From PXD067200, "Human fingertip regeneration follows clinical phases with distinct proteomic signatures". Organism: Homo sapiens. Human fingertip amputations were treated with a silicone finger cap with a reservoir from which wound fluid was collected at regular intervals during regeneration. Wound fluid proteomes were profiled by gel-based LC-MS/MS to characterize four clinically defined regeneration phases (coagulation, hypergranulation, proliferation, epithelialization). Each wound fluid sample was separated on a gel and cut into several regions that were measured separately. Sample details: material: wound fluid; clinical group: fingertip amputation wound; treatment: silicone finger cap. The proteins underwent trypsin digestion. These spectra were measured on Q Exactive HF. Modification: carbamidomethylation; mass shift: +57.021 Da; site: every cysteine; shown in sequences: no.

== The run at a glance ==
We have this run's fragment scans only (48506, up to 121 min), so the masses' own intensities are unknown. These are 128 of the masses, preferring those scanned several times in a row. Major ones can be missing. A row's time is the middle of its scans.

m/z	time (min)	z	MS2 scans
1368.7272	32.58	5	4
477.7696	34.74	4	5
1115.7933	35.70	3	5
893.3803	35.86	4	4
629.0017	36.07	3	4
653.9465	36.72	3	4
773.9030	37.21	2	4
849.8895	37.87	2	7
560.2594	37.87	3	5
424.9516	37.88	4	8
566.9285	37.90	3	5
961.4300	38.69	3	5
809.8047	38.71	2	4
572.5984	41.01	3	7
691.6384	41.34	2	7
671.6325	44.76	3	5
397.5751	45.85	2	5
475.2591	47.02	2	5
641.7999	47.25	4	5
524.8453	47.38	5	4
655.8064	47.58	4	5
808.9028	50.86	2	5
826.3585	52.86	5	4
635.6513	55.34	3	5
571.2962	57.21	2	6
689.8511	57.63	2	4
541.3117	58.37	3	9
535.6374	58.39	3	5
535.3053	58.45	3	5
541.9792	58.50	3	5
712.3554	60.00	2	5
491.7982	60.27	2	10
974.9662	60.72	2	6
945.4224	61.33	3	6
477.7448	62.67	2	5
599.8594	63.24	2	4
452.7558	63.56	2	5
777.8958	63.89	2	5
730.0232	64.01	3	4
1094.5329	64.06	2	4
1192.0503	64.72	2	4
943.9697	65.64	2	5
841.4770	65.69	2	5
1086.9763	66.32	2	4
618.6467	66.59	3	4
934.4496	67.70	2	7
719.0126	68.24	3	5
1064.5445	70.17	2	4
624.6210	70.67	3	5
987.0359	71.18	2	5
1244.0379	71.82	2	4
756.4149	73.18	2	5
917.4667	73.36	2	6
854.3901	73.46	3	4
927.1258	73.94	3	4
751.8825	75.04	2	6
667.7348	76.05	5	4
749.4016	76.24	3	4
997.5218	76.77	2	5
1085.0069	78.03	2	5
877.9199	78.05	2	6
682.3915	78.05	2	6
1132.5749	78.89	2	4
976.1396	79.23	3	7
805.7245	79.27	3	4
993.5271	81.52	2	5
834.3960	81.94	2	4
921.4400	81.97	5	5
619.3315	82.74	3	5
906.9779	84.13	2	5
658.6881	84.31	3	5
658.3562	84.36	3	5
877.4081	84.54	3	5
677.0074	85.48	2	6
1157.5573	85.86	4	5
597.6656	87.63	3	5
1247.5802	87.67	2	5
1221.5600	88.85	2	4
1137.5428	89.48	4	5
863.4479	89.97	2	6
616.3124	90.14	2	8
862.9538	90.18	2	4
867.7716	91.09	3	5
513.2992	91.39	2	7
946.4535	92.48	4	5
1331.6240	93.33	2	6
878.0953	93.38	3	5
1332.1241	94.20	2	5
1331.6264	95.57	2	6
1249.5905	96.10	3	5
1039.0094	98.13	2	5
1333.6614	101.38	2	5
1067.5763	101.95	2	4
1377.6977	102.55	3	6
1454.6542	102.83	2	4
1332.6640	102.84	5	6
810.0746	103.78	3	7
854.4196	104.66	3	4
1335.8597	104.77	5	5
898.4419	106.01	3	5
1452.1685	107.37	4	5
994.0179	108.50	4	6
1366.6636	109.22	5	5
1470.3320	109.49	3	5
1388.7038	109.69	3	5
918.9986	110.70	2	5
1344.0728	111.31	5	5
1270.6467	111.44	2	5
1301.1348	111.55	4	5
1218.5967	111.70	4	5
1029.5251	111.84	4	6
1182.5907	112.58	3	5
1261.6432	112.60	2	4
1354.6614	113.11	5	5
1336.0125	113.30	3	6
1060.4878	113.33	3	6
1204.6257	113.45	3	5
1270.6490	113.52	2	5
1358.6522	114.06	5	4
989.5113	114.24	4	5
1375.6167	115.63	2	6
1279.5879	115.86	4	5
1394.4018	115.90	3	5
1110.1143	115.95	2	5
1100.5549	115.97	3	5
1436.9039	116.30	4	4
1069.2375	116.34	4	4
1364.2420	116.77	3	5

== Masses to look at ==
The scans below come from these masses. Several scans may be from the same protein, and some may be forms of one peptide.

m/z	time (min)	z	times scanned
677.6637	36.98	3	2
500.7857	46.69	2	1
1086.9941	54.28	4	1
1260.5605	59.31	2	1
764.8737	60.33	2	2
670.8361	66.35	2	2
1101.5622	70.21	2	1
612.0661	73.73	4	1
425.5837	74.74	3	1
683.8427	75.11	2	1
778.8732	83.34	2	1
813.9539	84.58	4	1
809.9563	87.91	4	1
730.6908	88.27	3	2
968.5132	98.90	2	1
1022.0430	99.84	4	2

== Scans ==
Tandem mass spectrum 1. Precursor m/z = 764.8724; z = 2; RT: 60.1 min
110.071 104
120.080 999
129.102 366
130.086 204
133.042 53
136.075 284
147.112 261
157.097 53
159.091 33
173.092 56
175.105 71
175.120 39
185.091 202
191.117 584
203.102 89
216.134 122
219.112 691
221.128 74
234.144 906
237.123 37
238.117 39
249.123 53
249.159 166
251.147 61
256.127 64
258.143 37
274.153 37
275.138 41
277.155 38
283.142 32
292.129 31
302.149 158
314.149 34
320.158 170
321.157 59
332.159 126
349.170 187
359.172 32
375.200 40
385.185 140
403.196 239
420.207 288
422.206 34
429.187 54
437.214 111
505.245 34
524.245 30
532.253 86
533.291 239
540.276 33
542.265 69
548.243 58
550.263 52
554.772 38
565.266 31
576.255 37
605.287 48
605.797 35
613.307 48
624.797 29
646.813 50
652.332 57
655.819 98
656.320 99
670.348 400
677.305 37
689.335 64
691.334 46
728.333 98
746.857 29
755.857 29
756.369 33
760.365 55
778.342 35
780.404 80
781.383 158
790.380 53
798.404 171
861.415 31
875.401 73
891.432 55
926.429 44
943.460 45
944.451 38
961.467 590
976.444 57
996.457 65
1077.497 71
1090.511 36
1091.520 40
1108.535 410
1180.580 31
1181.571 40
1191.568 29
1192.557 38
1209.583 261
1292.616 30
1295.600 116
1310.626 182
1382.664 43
First choice: FATTFYQHLADSK 99%
Protein: Antithrombin-III (SERPINC1, P01008)
Peak annotations: 147.112 is y1+, 234.144 is y2+, 349.170 is y3+, 420.207 is y4+, 533.291 is y5+, 670.348 is y6+, 798.404 is y7+, 961.467 is y8+, 1108.535 is y9+, 554.772 is y9++, 1209.583 is y10+, 1310.626 is y11+, 655.819 is y11++, 691.334 is y12++, 219.112 is b2+, 320.158 is b3+, 996.457 is b8+, 1180.580 is b10+, 1295.600 is b11+, 129.102 is y1-H2O+, 130.086 is y1-NH3+, 216.134 is y2-H2O+, 652.332 is y6-H2O+, 780.404 is y7-H2O+, 781.383 is y7-NH3+, 943.460 is y8-H2O+, 944.451 is y8-NH3+, 1191.568 is y10-H2O+, 1192.557 is y10-NH3+, 1292.616 is y11-H2O+, 646.813 is y11-H2O++, 302.149 is b3-H2O+, 403.196 is b4-H2O+, 550.263 is b5-H2O+, 1091.520 is b9-H2O+, 191.117 is a2+, 173.092 is int AT, 185.091 is int TT-H2O, 203.102 is int TT, 221.128 is int TF-CO, 249.123 is int TF, 251.147 is int HL, 292.129 is int YQ, 429.187 is int YQH, 437.214 is int HLAD, 576.255 is int FYQH, 110.071 is imm H, 120.080 is imm F, 136.075 is imm Y, 656.320 is y11++ iso1

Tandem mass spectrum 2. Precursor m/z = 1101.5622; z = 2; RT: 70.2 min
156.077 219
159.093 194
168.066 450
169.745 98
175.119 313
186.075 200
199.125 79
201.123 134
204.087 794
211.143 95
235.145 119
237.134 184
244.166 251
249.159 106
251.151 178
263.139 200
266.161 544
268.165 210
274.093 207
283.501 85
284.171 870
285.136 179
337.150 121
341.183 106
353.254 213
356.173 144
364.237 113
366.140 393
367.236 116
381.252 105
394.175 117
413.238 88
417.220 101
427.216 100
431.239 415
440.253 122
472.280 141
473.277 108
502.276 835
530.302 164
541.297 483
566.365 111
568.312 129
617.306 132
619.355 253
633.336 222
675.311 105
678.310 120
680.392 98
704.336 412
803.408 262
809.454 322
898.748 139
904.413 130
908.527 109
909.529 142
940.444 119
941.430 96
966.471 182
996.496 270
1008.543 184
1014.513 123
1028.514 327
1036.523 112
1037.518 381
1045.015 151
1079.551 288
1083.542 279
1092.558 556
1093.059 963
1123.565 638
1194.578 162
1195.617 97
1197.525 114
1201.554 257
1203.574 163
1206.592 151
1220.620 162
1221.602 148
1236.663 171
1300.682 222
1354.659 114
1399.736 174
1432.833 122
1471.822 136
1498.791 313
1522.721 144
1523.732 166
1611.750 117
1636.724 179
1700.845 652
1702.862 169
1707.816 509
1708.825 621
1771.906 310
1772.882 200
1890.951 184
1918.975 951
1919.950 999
First choice: LPGIVAEGRDDLYVSDAFHK 99%
Protein: Antithrombin-III (SERPINC1, P01008)
Peak annotations: 284.171 is y2+, 431.239 is y3+, 502.276 is y4+, 617.306 is y5+, 704.336 is y6+, 803.408 is y7+, 966.471 is y8+, 1079.551 is y9+, 1194.578 is y10+, 1522.721 is y13+, 996.496 is y18++, 1045.015 is y19++, 211.143 is b2+, 268.165 is b3+, 381.252 is b4+, 680.392 is b7+, 1008.543 is b10+, 1123.565 is b11+, 1236.663 is b12+, 1399.736 is b13+, 1498.791 is b14+, 1700.845 is b16+, 1771.906 is b17+, 1918.975 is b18+, 1028.514 is b19++, 266.161 is y2-H2O+, 1036.523 is y19-NH3++, 353.254 is a4+, 1890.951 is a18+, 1092.558 is parent-H2O++, 1093.059 is parent-NH3++, 235.145 is int YV-CO, 263.139 is int YV, 285.136 is int FH, 356.173 is int AFH, 367.236 is int PGIV, 413.238 is int IVAE, 1523.732 is y13+ iso1

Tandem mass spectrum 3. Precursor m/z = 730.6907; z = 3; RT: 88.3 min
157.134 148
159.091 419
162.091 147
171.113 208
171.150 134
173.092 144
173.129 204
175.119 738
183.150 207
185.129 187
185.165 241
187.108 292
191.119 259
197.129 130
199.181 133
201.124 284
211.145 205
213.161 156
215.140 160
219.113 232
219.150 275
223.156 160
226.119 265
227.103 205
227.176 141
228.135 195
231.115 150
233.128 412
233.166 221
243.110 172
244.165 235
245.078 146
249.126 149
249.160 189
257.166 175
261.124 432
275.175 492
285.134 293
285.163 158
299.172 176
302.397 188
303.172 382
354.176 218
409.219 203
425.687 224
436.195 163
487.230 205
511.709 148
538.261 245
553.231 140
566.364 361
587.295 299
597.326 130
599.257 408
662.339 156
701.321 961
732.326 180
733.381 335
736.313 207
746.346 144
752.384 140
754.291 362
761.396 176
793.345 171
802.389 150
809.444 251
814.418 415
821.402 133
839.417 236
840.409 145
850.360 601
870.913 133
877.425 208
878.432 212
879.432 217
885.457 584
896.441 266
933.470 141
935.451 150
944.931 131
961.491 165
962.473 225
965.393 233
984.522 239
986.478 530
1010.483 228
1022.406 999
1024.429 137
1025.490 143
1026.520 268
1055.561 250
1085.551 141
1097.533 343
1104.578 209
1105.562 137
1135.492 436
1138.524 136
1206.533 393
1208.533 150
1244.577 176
First choice: [Acetyl]-IFFHLNAVALGDGGHYTCR 85%
Protein: Alpha-1B-glycoprotein (A1BG, P04217)
Peak annotations: 175.119 is y1+, 436.195 is y3+, 599.257 is y4+, 736.313 is y5+, 793.345 is y6+, 850.360 is y7+, 425.687 is y7++, 965.393 is y8+, 1022.406 is y9+, 511.709 is y9++, 1135.492 is y10+, 1206.533 is y11+, 802.389 is y15++, 870.913 is y16++, 303.172 is b2+, 587.295 is b4+, 814.418 is b6+, 885.457 is b7+, 984.522 is b8+, 1055.561 is b9+, 935.451 is y17-H2O++, 285.163 is b2-H2O+, 662.339 is b12-NH3++, 275.175 is a2+, 299.172 is int LNA

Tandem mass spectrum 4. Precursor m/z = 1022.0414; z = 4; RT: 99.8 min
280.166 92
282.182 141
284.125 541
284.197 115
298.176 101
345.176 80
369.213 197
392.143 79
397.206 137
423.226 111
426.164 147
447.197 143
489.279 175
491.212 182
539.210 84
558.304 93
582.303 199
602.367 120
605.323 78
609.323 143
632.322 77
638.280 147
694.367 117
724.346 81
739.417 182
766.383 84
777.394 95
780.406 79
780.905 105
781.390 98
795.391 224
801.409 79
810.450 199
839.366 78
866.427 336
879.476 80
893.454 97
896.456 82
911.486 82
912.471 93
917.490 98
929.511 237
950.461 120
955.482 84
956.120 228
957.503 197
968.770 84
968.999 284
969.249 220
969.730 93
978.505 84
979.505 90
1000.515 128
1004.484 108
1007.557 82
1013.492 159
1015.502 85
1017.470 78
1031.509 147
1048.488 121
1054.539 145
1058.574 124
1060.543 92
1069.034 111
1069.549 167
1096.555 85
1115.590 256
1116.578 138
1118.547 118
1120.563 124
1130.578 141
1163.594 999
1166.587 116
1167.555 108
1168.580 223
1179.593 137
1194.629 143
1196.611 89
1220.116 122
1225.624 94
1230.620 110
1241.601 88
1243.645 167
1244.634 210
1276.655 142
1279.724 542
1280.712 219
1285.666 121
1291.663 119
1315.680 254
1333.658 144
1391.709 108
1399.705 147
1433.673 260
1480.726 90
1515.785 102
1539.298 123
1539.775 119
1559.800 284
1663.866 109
First choice: VLPAGLFAHTPCLVGLSLTHNQLETVAEGTFAHLSNLR via the M+1 peak 45% / VLPAGLFAHTPCLVGLSLTHN[Deamidated]QLETVAEGTFAHLSNLR 20% / VLPAGLFAHTPCLVGLSLTHNQ[Deamidated]LETVAEGTFAHLSNLR 5%
Protein: Carboxypeptidase N subunit 2 (CPN2, P22792), if the peptide is right
Peak annotations (best match): 489.279 is y4+, 602.367 is y5+, 739.417 is y6+, 810.450 is y7+, 1058.574 is y9+, 1115.590 is y10+, 558.304 is y10++, 1244.634 is y11+, 1315.680 is y12+, 1515.785 is y14+, 879.476 is y16++, 1000.515 is y18++, 1069.034 is y19++, 1539.298 is y28++, 1007.557 is b10+, 1060.543 is y19-NH3++, 1276.655 is b24-NH3++

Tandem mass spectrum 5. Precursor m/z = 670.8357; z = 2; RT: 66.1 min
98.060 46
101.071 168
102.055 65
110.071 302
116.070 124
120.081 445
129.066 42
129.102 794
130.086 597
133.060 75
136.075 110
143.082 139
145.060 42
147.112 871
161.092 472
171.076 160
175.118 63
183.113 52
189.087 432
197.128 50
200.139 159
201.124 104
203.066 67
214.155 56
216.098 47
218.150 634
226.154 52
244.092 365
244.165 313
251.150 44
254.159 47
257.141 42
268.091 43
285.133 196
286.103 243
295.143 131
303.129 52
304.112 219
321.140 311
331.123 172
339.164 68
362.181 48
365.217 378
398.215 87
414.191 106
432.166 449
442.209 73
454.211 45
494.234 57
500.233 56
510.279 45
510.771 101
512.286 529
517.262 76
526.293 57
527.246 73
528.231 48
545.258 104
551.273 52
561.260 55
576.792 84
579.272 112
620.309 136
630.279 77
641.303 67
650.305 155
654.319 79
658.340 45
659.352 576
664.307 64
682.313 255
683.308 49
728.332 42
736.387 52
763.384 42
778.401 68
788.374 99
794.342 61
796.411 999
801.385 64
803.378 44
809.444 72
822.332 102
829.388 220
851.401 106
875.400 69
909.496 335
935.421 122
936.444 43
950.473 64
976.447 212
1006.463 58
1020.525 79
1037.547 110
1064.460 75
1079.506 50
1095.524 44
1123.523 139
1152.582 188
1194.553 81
First choice: TSDQIHFFFAK 99%
Protein: Antithrombin-III (SERPINC1, P01008)
Peak annotations: 147.112 is y1+, 218.150 is y2+, 365.217 is y3+, 512.286 is y4+, 659.352 is y5+, 796.411 is y6+, 909.496 is y7+, 1037.547 is y8+, 1152.582 is y9+, 576.792 is y9++, 620.309 is y10++, 189.087 is b2+, 304.112 is b3+, 432.166 is b4+, 545.258 is b5+, 682.313 is b6+, 829.388 is b7+, 976.447 is b8+, 1123.523 is b9+, 1194.553 is b10+, 129.102 is y1-H2O+, 130.086 is y1-NH3+, 200.139 is y2-H2O+, 201.124 is y2-NH3+, 1020.525 is y8-NH3+, 510.771 is y8-NH3++, 171.076 is b2-H2O+, 286.103 is b3-H2O+, 527.246 is b5-H2O+, 528.231 is b5-NH3+, 664.307 is b6-H2O+, 161.092 is a2+, 517.262 is a5+, 654.319 is a6+, 801.385 is a7+, 1095.524 is a9+, 203.066 is int SD, 216.098 is int DQ-CO, 244.092 is int DQ, 251.150 is int IH, 257.141 is int HF-CO, 285.133 is int HF, 295.143 is int FF, 331.123 is int SDQ, 398.215 is int IHF, 442.209 is int FFF, 494.234 is int DQIH, 579.272 is int HFFF, 101.071 is imm Q, 110.071 is imm H, 120.081 is imm F

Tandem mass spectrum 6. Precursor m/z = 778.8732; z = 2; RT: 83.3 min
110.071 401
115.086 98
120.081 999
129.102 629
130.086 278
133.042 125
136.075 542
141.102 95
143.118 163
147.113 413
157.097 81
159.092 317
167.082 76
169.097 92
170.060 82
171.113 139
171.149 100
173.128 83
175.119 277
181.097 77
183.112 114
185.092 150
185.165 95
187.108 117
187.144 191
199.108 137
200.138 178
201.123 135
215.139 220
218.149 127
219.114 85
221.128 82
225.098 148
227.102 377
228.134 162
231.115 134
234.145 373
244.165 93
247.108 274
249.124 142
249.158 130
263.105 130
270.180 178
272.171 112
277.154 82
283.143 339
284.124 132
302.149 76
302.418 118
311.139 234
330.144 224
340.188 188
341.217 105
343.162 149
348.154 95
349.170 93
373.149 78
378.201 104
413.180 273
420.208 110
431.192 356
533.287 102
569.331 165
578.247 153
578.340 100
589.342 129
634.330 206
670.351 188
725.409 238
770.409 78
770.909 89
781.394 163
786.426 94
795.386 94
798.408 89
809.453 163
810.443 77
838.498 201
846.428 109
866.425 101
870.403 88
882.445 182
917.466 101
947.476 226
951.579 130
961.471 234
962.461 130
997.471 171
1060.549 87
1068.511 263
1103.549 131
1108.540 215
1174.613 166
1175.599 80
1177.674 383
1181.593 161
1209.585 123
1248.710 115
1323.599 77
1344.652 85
Relative to scan 1, this peptide measures about 28.00 Da heavier. Recurring here: scan 1's y3+, y4+, y5+, y6+, y7+, y8+, y9+ and y10+. Moved by the same mass: that scan's b2+ to 247.108, b3+ to 348.154, b11+ to 1323.599.
First choice: [Formyl]-FATTFYQHLADSK 85%
Protein: Antithrombin-III (SERPINC1, P01008)
Peak annotations: 147.113 is y1+, 234.145 is y2+, 349.170 is y3+, 420.208 is y4+, 533.287 is y5+, 670.351 is y6+, 798.408 is y7+, 961.471 is y8+, 1108.540 is y9+, 1209.585 is y10+, 247.108 is b2+, 348.154 is b3+, 1323.599 is b11+, 129.102 is y1-H2O+, 130.086 is y1-NH3+, 330.144 is b3-H2O+, 431.192 is b4-H2O+, 219.114 is a2+, 110.071 is imm H, 120.081 is imm F, 136.075 is imm Y

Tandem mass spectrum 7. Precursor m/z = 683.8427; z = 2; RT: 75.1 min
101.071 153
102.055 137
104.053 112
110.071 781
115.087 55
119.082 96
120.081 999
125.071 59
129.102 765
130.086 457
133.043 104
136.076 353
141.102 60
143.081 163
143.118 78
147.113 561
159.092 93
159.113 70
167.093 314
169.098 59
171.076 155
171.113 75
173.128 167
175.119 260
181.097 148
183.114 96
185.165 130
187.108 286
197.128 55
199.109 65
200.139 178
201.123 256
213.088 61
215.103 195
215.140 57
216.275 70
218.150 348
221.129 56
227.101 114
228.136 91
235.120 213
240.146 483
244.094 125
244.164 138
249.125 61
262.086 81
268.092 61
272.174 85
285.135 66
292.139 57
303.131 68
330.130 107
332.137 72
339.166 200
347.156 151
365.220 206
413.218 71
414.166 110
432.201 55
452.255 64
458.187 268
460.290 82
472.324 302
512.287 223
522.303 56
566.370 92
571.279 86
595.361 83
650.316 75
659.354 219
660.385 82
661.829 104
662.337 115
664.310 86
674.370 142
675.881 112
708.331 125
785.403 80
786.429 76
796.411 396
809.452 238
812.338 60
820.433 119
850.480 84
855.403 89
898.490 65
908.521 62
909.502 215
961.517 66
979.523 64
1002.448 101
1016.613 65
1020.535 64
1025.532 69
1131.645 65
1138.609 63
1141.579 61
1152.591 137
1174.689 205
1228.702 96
Relative to scan 5, this peptide measures about 26.01 Da heavier. The peaks in common include that scan's y1+, y2+, y3+, y4+, y5+, y6+, y7+ and y9+. Moved by the same mass: that scan's b2+ to 215.103, b3+ to 330.130, b4+ to 458.187, b5+ to 571.279, b6+ to 708.331.
First choice: [Delta:H(2)C(2)]-TSDQIHFFFAK 85%
Protein: Antithrombin-III (SERPINC1, P01008)
Peak annotations: 147.113 is y1+, 218.150 is y2+, 365.220 is y3+, 512.287 is y4+, 659.354 is y5+, 796.411 is y6+, 909.502 is y7+, 1152.591 is y9+, 215.103 is b2+, 330.130 is b3+, 458.187 is b4+, 571.279 is b5+, 708.331 is b6+, 855.403 is b7+, 129.102 is y1-H2O+, 130.086 is y1-NH3+, 200.139 is y2-H2O+, 201.123 is y2-NH3+, 1020.535 is y8-NH3+, 187.108 is a2+, 432.201 is int HFF, 101.071 is imm Q, 110.071 is imm H, 120.081 is imm F

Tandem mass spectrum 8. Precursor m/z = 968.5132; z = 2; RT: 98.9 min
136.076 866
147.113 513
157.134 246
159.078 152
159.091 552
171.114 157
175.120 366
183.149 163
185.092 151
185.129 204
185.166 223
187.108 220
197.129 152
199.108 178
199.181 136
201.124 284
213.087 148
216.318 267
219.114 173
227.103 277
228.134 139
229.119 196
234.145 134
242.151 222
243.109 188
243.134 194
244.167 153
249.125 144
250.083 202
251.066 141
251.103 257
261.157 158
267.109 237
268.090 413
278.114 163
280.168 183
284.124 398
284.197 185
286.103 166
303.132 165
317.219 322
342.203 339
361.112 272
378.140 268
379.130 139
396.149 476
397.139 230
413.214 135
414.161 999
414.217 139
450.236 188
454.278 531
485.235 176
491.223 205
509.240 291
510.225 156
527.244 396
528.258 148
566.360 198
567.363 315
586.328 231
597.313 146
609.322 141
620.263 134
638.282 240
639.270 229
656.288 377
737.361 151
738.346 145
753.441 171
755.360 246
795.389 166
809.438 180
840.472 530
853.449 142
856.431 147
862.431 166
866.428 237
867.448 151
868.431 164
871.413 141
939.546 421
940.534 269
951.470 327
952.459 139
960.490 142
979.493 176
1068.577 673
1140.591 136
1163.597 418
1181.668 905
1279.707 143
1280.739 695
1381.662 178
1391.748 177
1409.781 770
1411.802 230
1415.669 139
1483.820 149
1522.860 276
First choice: [Acetyl]-ENQLEVLEVSWLHGLK 85%
Protein: Leucine-rich alpha-2-glycoprotein (LRG1, P02750)
Peak annotations: 147.113 is y1+, 317.219 is y3+, 454.278 is y4+, 567.363 is y5+, 753.441 is y6+, 840.472 is y7+, 939.546 is y8+, 1068.577 is y9+, 1181.668 is y10+, 1280.739 is y11+, 1409.781 is y12+, 1522.860 is y13+, 286.103 is b2+, 414.161 is b3+, 527.244 is b4+, 656.288 is b5+, 755.360 is b6+, 868.431 is b7+, 268.090 is b2-H2O+, 396.149 is b3-H2O+, 397.139 is b3-NH3+, 509.240 is b4-H2O+, 510.225 is b4-NH3+, 638.282 is b5-H2O+, 639.270 is b5-NH3+, 171.114 is int GL, 187.108 is int VS, 201.124 is int EV-CO, 229.119 is int EV, 242.151 is int QL, 243.109 is int NQ, 243.134 is int LE, 342.203 is int LEV, 485.235 is int NQLE, 159.091 is imm W

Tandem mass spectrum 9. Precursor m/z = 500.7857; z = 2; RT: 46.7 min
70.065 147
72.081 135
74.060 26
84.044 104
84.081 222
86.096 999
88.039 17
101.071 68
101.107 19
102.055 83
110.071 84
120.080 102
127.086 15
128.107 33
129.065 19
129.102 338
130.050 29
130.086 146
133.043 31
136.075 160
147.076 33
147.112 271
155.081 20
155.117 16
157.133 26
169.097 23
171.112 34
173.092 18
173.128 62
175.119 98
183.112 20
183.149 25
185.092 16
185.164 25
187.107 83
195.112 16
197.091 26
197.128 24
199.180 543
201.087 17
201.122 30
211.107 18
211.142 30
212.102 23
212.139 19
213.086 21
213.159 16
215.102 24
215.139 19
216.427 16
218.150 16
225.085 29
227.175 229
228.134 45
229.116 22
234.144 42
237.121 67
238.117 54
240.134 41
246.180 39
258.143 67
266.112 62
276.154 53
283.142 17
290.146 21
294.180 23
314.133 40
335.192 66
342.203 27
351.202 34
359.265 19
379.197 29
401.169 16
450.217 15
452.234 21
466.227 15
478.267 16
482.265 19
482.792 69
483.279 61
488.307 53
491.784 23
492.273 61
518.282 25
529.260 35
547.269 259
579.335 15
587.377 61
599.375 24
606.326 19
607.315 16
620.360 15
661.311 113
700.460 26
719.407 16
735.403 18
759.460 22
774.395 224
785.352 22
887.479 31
First choice: not identified

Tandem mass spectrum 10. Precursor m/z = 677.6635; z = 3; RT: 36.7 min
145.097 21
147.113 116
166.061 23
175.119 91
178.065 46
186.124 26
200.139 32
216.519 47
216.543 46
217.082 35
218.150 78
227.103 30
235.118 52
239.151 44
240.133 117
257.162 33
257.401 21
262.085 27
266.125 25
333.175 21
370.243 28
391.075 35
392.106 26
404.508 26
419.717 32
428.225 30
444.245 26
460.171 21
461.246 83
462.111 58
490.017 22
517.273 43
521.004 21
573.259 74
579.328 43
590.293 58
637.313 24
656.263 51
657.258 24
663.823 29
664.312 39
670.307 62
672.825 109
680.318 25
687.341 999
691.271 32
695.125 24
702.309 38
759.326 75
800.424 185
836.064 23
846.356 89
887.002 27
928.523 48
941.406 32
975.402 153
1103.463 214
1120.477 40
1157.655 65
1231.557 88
First choice: KAT[Formyl]EDEGSEQKIPEATNR 50% / [Formyl]-KATEDEGSEQKIPEATNR 35%
The peaks do not settle the modification site.
Protein: Antithrombin-III (SERPINC1, P01008)
Peak annotations (best match): 175.119 is y1+, 461.246 is y4+, 590.293 is y5+, 687.341 is y6+, 800.424 is y7+, 928.523 is y8+, 200.139 is b2+, 573.259 is b5+, 702.309 is b6+, 759.326 is b7+, 846.356 is b8+, 975.402 is b9+, 1103.463 is b10+, 1231.557 is b11+, 672.825 is b12++, 670.307 is y6-NH3+, 663.823 is b12-H2O++, 664.312 is b12-NH3++, 217.082 is int SE, 227.103 is int PE, 257.162 is int QK

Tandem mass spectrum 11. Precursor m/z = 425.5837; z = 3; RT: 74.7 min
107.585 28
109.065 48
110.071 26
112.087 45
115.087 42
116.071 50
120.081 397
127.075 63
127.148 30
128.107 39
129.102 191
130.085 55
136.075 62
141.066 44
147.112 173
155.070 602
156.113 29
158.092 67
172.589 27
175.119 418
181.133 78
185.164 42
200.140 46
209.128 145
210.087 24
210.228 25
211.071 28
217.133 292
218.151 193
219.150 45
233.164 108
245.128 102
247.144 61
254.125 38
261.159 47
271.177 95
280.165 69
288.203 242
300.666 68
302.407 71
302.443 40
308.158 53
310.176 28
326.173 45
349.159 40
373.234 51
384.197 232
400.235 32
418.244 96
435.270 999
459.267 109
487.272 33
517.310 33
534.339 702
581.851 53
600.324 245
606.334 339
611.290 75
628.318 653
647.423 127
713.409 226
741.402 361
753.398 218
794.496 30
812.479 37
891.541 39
First choice: [Acetyl]-ANRPFLVFIR 85%
Protein: Antithrombin-III (SERPINC1, P01008)
Peak annotations: 175.119 is y1+, 288.203 is y2+, 435.270 is y3+, 534.339 is y4+, 647.423 is y5+, 794.496 is y6+, 891.541 is y7+, 384.197 is b3+, 628.318 is b5+, 741.402 is b6+, 158.092 is y1-NH3+, 271.177 is y2-NH3+, 418.244 is y3-NH3+, 517.310 is y4-NH3+, 210.087 is b2-H2O+, 211.071 is b2-NH3+, 611.290 is b5-NH3+, 600.324 is a5+, 713.409 is a6+, 217.133 is int PF-CO, 219.150 is int VF-CO, 233.164 is int FL-CO, 245.128 is int PF, 247.144 is int VF, 261.159 is int FL, 112.087 is imm R-NH3, 120.081 is imm F

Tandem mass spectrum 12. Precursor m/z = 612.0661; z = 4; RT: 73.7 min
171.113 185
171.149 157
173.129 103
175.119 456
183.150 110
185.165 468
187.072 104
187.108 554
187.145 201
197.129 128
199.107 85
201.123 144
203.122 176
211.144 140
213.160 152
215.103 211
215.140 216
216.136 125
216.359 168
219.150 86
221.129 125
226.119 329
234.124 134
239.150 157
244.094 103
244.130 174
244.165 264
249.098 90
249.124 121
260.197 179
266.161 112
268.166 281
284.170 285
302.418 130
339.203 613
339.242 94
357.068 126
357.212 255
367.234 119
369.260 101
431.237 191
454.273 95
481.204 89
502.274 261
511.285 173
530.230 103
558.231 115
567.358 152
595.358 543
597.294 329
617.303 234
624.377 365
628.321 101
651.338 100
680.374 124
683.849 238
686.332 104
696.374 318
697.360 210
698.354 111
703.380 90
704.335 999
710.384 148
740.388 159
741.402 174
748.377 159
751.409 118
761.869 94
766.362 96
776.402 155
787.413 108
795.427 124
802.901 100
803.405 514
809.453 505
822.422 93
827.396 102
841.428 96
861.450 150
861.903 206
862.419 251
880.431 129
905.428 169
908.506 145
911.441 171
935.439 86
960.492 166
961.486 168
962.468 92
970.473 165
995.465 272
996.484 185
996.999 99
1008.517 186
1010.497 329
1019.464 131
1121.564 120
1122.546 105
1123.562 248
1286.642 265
Compared with scan 2, this peptide measures about 243.13 Da heavier. Recurring here: that scan's y2+, y3+, y4+, y5+, y6+, y7+ and y18++. Shifted by that mass: scan 2's b2+ to 454.273 (b4+ here), b3+ to 511.285 (b5+ here), b4+ to 624.377 (b6+ here).
First choice: [Formyl]-SKLPGIVAEGRDDLYVSDAFHK 50% / S[Formyl]KLPGIVAEGRDDLYVSDAFHK 25% / SK[Formyl]LPGIVAEGRDDLYVSDAFHK 10%
The peaks do not settle the modification site.
Protein: Antithrombin-III (SERPINC1, P01008)
Peak annotations (best match): 284.170 is y2+, 431.237 is y3+, 502.274 is y4+, 617.303 is y5+, 704.335 is y6+, 803.405 is y7+, 761.869 is y13++, 861.903 is y15++, 911.441 is y16++, 996.484 is y18++, 244.130 is b2+, 357.212 is b3+, 454.273 is b4+, 511.285 is b5+, 624.377 is b6+, 683.849 is b13++, 740.388 is b14++, 266.161 is y2-H2O+, 686.332 is y6-H2O+, 226.119 is b2-H2O+, 339.203 is b3-H2O+, 216.136 is a2+, 268.166 is int LPG, 367.234 is int PGIV

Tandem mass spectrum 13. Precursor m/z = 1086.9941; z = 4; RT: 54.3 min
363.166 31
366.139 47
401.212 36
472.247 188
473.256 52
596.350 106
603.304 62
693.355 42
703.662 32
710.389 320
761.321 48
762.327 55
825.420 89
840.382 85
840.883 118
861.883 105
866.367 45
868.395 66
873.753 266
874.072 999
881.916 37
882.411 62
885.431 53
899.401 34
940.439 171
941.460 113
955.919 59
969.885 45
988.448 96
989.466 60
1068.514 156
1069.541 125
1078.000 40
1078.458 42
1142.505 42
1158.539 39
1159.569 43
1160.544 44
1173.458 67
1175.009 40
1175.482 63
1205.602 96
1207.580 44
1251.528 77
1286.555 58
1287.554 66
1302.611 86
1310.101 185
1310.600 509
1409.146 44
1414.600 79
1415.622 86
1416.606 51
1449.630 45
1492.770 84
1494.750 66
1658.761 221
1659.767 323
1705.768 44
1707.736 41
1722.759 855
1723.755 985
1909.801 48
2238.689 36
First choice: no peptide assigned

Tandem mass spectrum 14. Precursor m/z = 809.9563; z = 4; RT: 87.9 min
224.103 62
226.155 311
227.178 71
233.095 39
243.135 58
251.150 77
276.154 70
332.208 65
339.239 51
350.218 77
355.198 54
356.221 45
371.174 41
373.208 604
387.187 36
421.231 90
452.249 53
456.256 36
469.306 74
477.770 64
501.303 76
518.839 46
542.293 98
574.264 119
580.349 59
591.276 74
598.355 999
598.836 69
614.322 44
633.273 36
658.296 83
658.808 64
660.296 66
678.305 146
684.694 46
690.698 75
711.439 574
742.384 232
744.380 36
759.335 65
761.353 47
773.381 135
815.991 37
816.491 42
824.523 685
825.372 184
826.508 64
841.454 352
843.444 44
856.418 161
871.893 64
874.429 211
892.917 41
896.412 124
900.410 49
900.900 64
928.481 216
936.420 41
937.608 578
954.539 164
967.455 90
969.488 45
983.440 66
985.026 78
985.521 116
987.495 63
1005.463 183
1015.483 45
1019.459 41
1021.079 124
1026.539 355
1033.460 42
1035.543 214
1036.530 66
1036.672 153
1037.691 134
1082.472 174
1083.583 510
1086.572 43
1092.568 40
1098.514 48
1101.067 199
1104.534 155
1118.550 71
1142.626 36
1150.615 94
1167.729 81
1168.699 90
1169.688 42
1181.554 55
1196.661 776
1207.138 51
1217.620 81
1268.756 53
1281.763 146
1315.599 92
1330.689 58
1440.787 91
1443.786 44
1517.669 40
First choice: RVAEGTQVLELPFKGDDITMVLILPKPEK 99%
Protein: Antithrombin-III (SERPINC1, P01008)
Peak annotations: 276.154 is y2+, 373.208 is y3+, 501.303 is y4+, 598.355 is y5+, 711.439 is y6+, 356.221 is y6++, 824.523 is y7+, 937.608 is y8+, 469.306 is y8++, 1036.672 is y9+, 518.839 is y9++, 1167.729 is y10+, 1268.756 is y11+, 1021.079 is y18++, 456.256 is b4+, 614.322 is b6+, 742.384 is b7+, 841.454 is b8+, 421.231 is b8++, 954.539 is b9+, 477.770 is b9++, 1083.583 is b10+, 542.293 is b10++, 1196.661 is b11+, 598.836 is b11++, 1440.787 is b13+, 928.481 is b17++, 985.026 is b18++, 1035.543 is b19++, 690.698 is b19+++, 1101.067 is b20++, 1150.615 is b21++, 1207.138 is b22++, 355.198 is y3-H2O+, 580.349 is y5-H2O+, 1026.539 is b19-H2O++, 1092.568 is b20-NH3++, 226.155 is int PK, 233.095 is int TM, 243.135 is int LE, 339.239 is int LPK, 452.249 is int PKPE, 660.296 is int PFKGDD, 985.521 is b18++ iso1

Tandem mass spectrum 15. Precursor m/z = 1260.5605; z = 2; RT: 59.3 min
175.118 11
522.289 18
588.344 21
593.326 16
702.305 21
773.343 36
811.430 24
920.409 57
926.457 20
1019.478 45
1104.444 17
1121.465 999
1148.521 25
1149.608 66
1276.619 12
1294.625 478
First choice: none found

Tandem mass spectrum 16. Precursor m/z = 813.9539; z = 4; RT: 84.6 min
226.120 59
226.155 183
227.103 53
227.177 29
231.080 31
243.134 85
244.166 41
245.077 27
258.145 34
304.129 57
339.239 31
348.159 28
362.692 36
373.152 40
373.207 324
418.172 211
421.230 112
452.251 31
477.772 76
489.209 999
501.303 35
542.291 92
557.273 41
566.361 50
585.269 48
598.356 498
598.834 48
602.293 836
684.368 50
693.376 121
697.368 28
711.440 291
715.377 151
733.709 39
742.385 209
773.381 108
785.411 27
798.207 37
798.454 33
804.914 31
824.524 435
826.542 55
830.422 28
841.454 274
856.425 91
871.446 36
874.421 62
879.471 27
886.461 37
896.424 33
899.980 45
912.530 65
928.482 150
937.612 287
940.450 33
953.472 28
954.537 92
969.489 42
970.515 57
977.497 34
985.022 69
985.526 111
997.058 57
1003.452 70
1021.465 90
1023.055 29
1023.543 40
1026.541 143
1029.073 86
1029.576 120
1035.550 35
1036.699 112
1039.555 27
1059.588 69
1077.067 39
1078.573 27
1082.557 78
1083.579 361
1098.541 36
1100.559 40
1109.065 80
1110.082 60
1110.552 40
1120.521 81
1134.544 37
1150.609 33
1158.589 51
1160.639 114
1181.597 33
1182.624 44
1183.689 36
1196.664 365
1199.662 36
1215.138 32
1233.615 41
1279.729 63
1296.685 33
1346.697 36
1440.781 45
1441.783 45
Compared with scan 14, the neutral mass is about 15.99 Da heavier. Shared peaks include scan 14's b18++, b19++, y3+, y4+, y5+, y6+, y7+ and y8+. Shifted by that mass, divided by the ion's charge: that scan's b20++ to 1109.065, b21++ to 1158.589, b22++ to 1215.138, y18++ to 1029.073.
First choice: RVAEGTQVLELPFKGDDITM[Oxidation]VLILPKPEK 99%
Protein: Antithrombin-III (SERPINC1, P01008)
Peak annotations: 373.207 is y3+, 501.303 is y4+, 598.356 is y5+, 711.440 is y6+, 824.524 is y7+, 937.612 is y8+, 1029.073 is y18++, 742.385 is b7+, 841.454 is b8+, 421.230 is b8++, 954.537 is b9+, 477.772 is b9++, 1083.579 is b10+, 542.291 is b10++, 1196.664 is b11+, 598.834 is b11++, 1440.781 is b13+, 928.482 is b17++, 985.022 is b18++, 1035.550 is b19++, 1109.065 is b20++, 1158.589 is b21++, 1215.138 is b22++, 258.145 is y2-H2O+, 362.692 is b7-H2O++, 1026.541 is b19-H2O++, 1100.559 is b20-NH3++, 226.155 is int PK, 227.103 is int PE, 227.177 is int LI, 243.134 is int LE, 339.239 is int LPK, 348.159 is int TM[Oxidation]V, 452.251 is int PKPE, 985.526 is b18++ iso1, 1029.576 is y18++ iso1, 1441.783 is b13+ iso1

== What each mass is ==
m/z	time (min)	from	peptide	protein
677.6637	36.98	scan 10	KAT[Formyl]EDEGSEQKIPEATNR (site uncertain)	SERPINC1
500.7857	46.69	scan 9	unknown	-
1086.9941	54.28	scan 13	unknown	-
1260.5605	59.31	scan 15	unknown	-
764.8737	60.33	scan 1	FATTFYQHLADSK	SERPINC1
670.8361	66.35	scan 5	TSDQIHFFFAK	SERPINC1
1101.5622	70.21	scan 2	LPGIVAEGRDDLYVSDAFHK	SERPINC1
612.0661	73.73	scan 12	[Formyl]-SKLPGIVAEGRDDLYVSDAFHK (site uncertain)	SERPINC1
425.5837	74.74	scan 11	[Acetyl]-ANRPFLVFIR	SERPINC1
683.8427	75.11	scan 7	[Delta:H(2)C(2)]-TSDQIHFFFAK	SERPINC1
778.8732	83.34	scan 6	[Formyl]-FATTFYQHLADSK	SERPINC1
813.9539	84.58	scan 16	RVAEGTQVLELPFKGDDITM[Oxidation]VLILPKPEK	SERPINC1
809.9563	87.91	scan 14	RVAEGTQVLELPFKGDDITMVLILPKPEK	SERPINC1
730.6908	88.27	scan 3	[Acetyl]-IFFHLNAVALGDGGHYTCR	A1BG
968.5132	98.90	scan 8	[Acetyl]-ENQLEVLEVSWLHGLK	LRG1
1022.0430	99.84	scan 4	VLPAGLFAHTPCLVGLSLTHNQLETVAEGTFAHLSNLR via the M+1 peak (only a guess)	CPN2, if the peptide is right

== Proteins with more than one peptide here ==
- Scans 1, 2, 5, 6, 7, 10, 11, 12, 14 and 16: 7 peptides of Antithrombin-III (SERPINC1, P01008). These scans cover residues 61-78, 90-102, 147-157, 294-322, 381-402 and 436-445 of its 464 residues.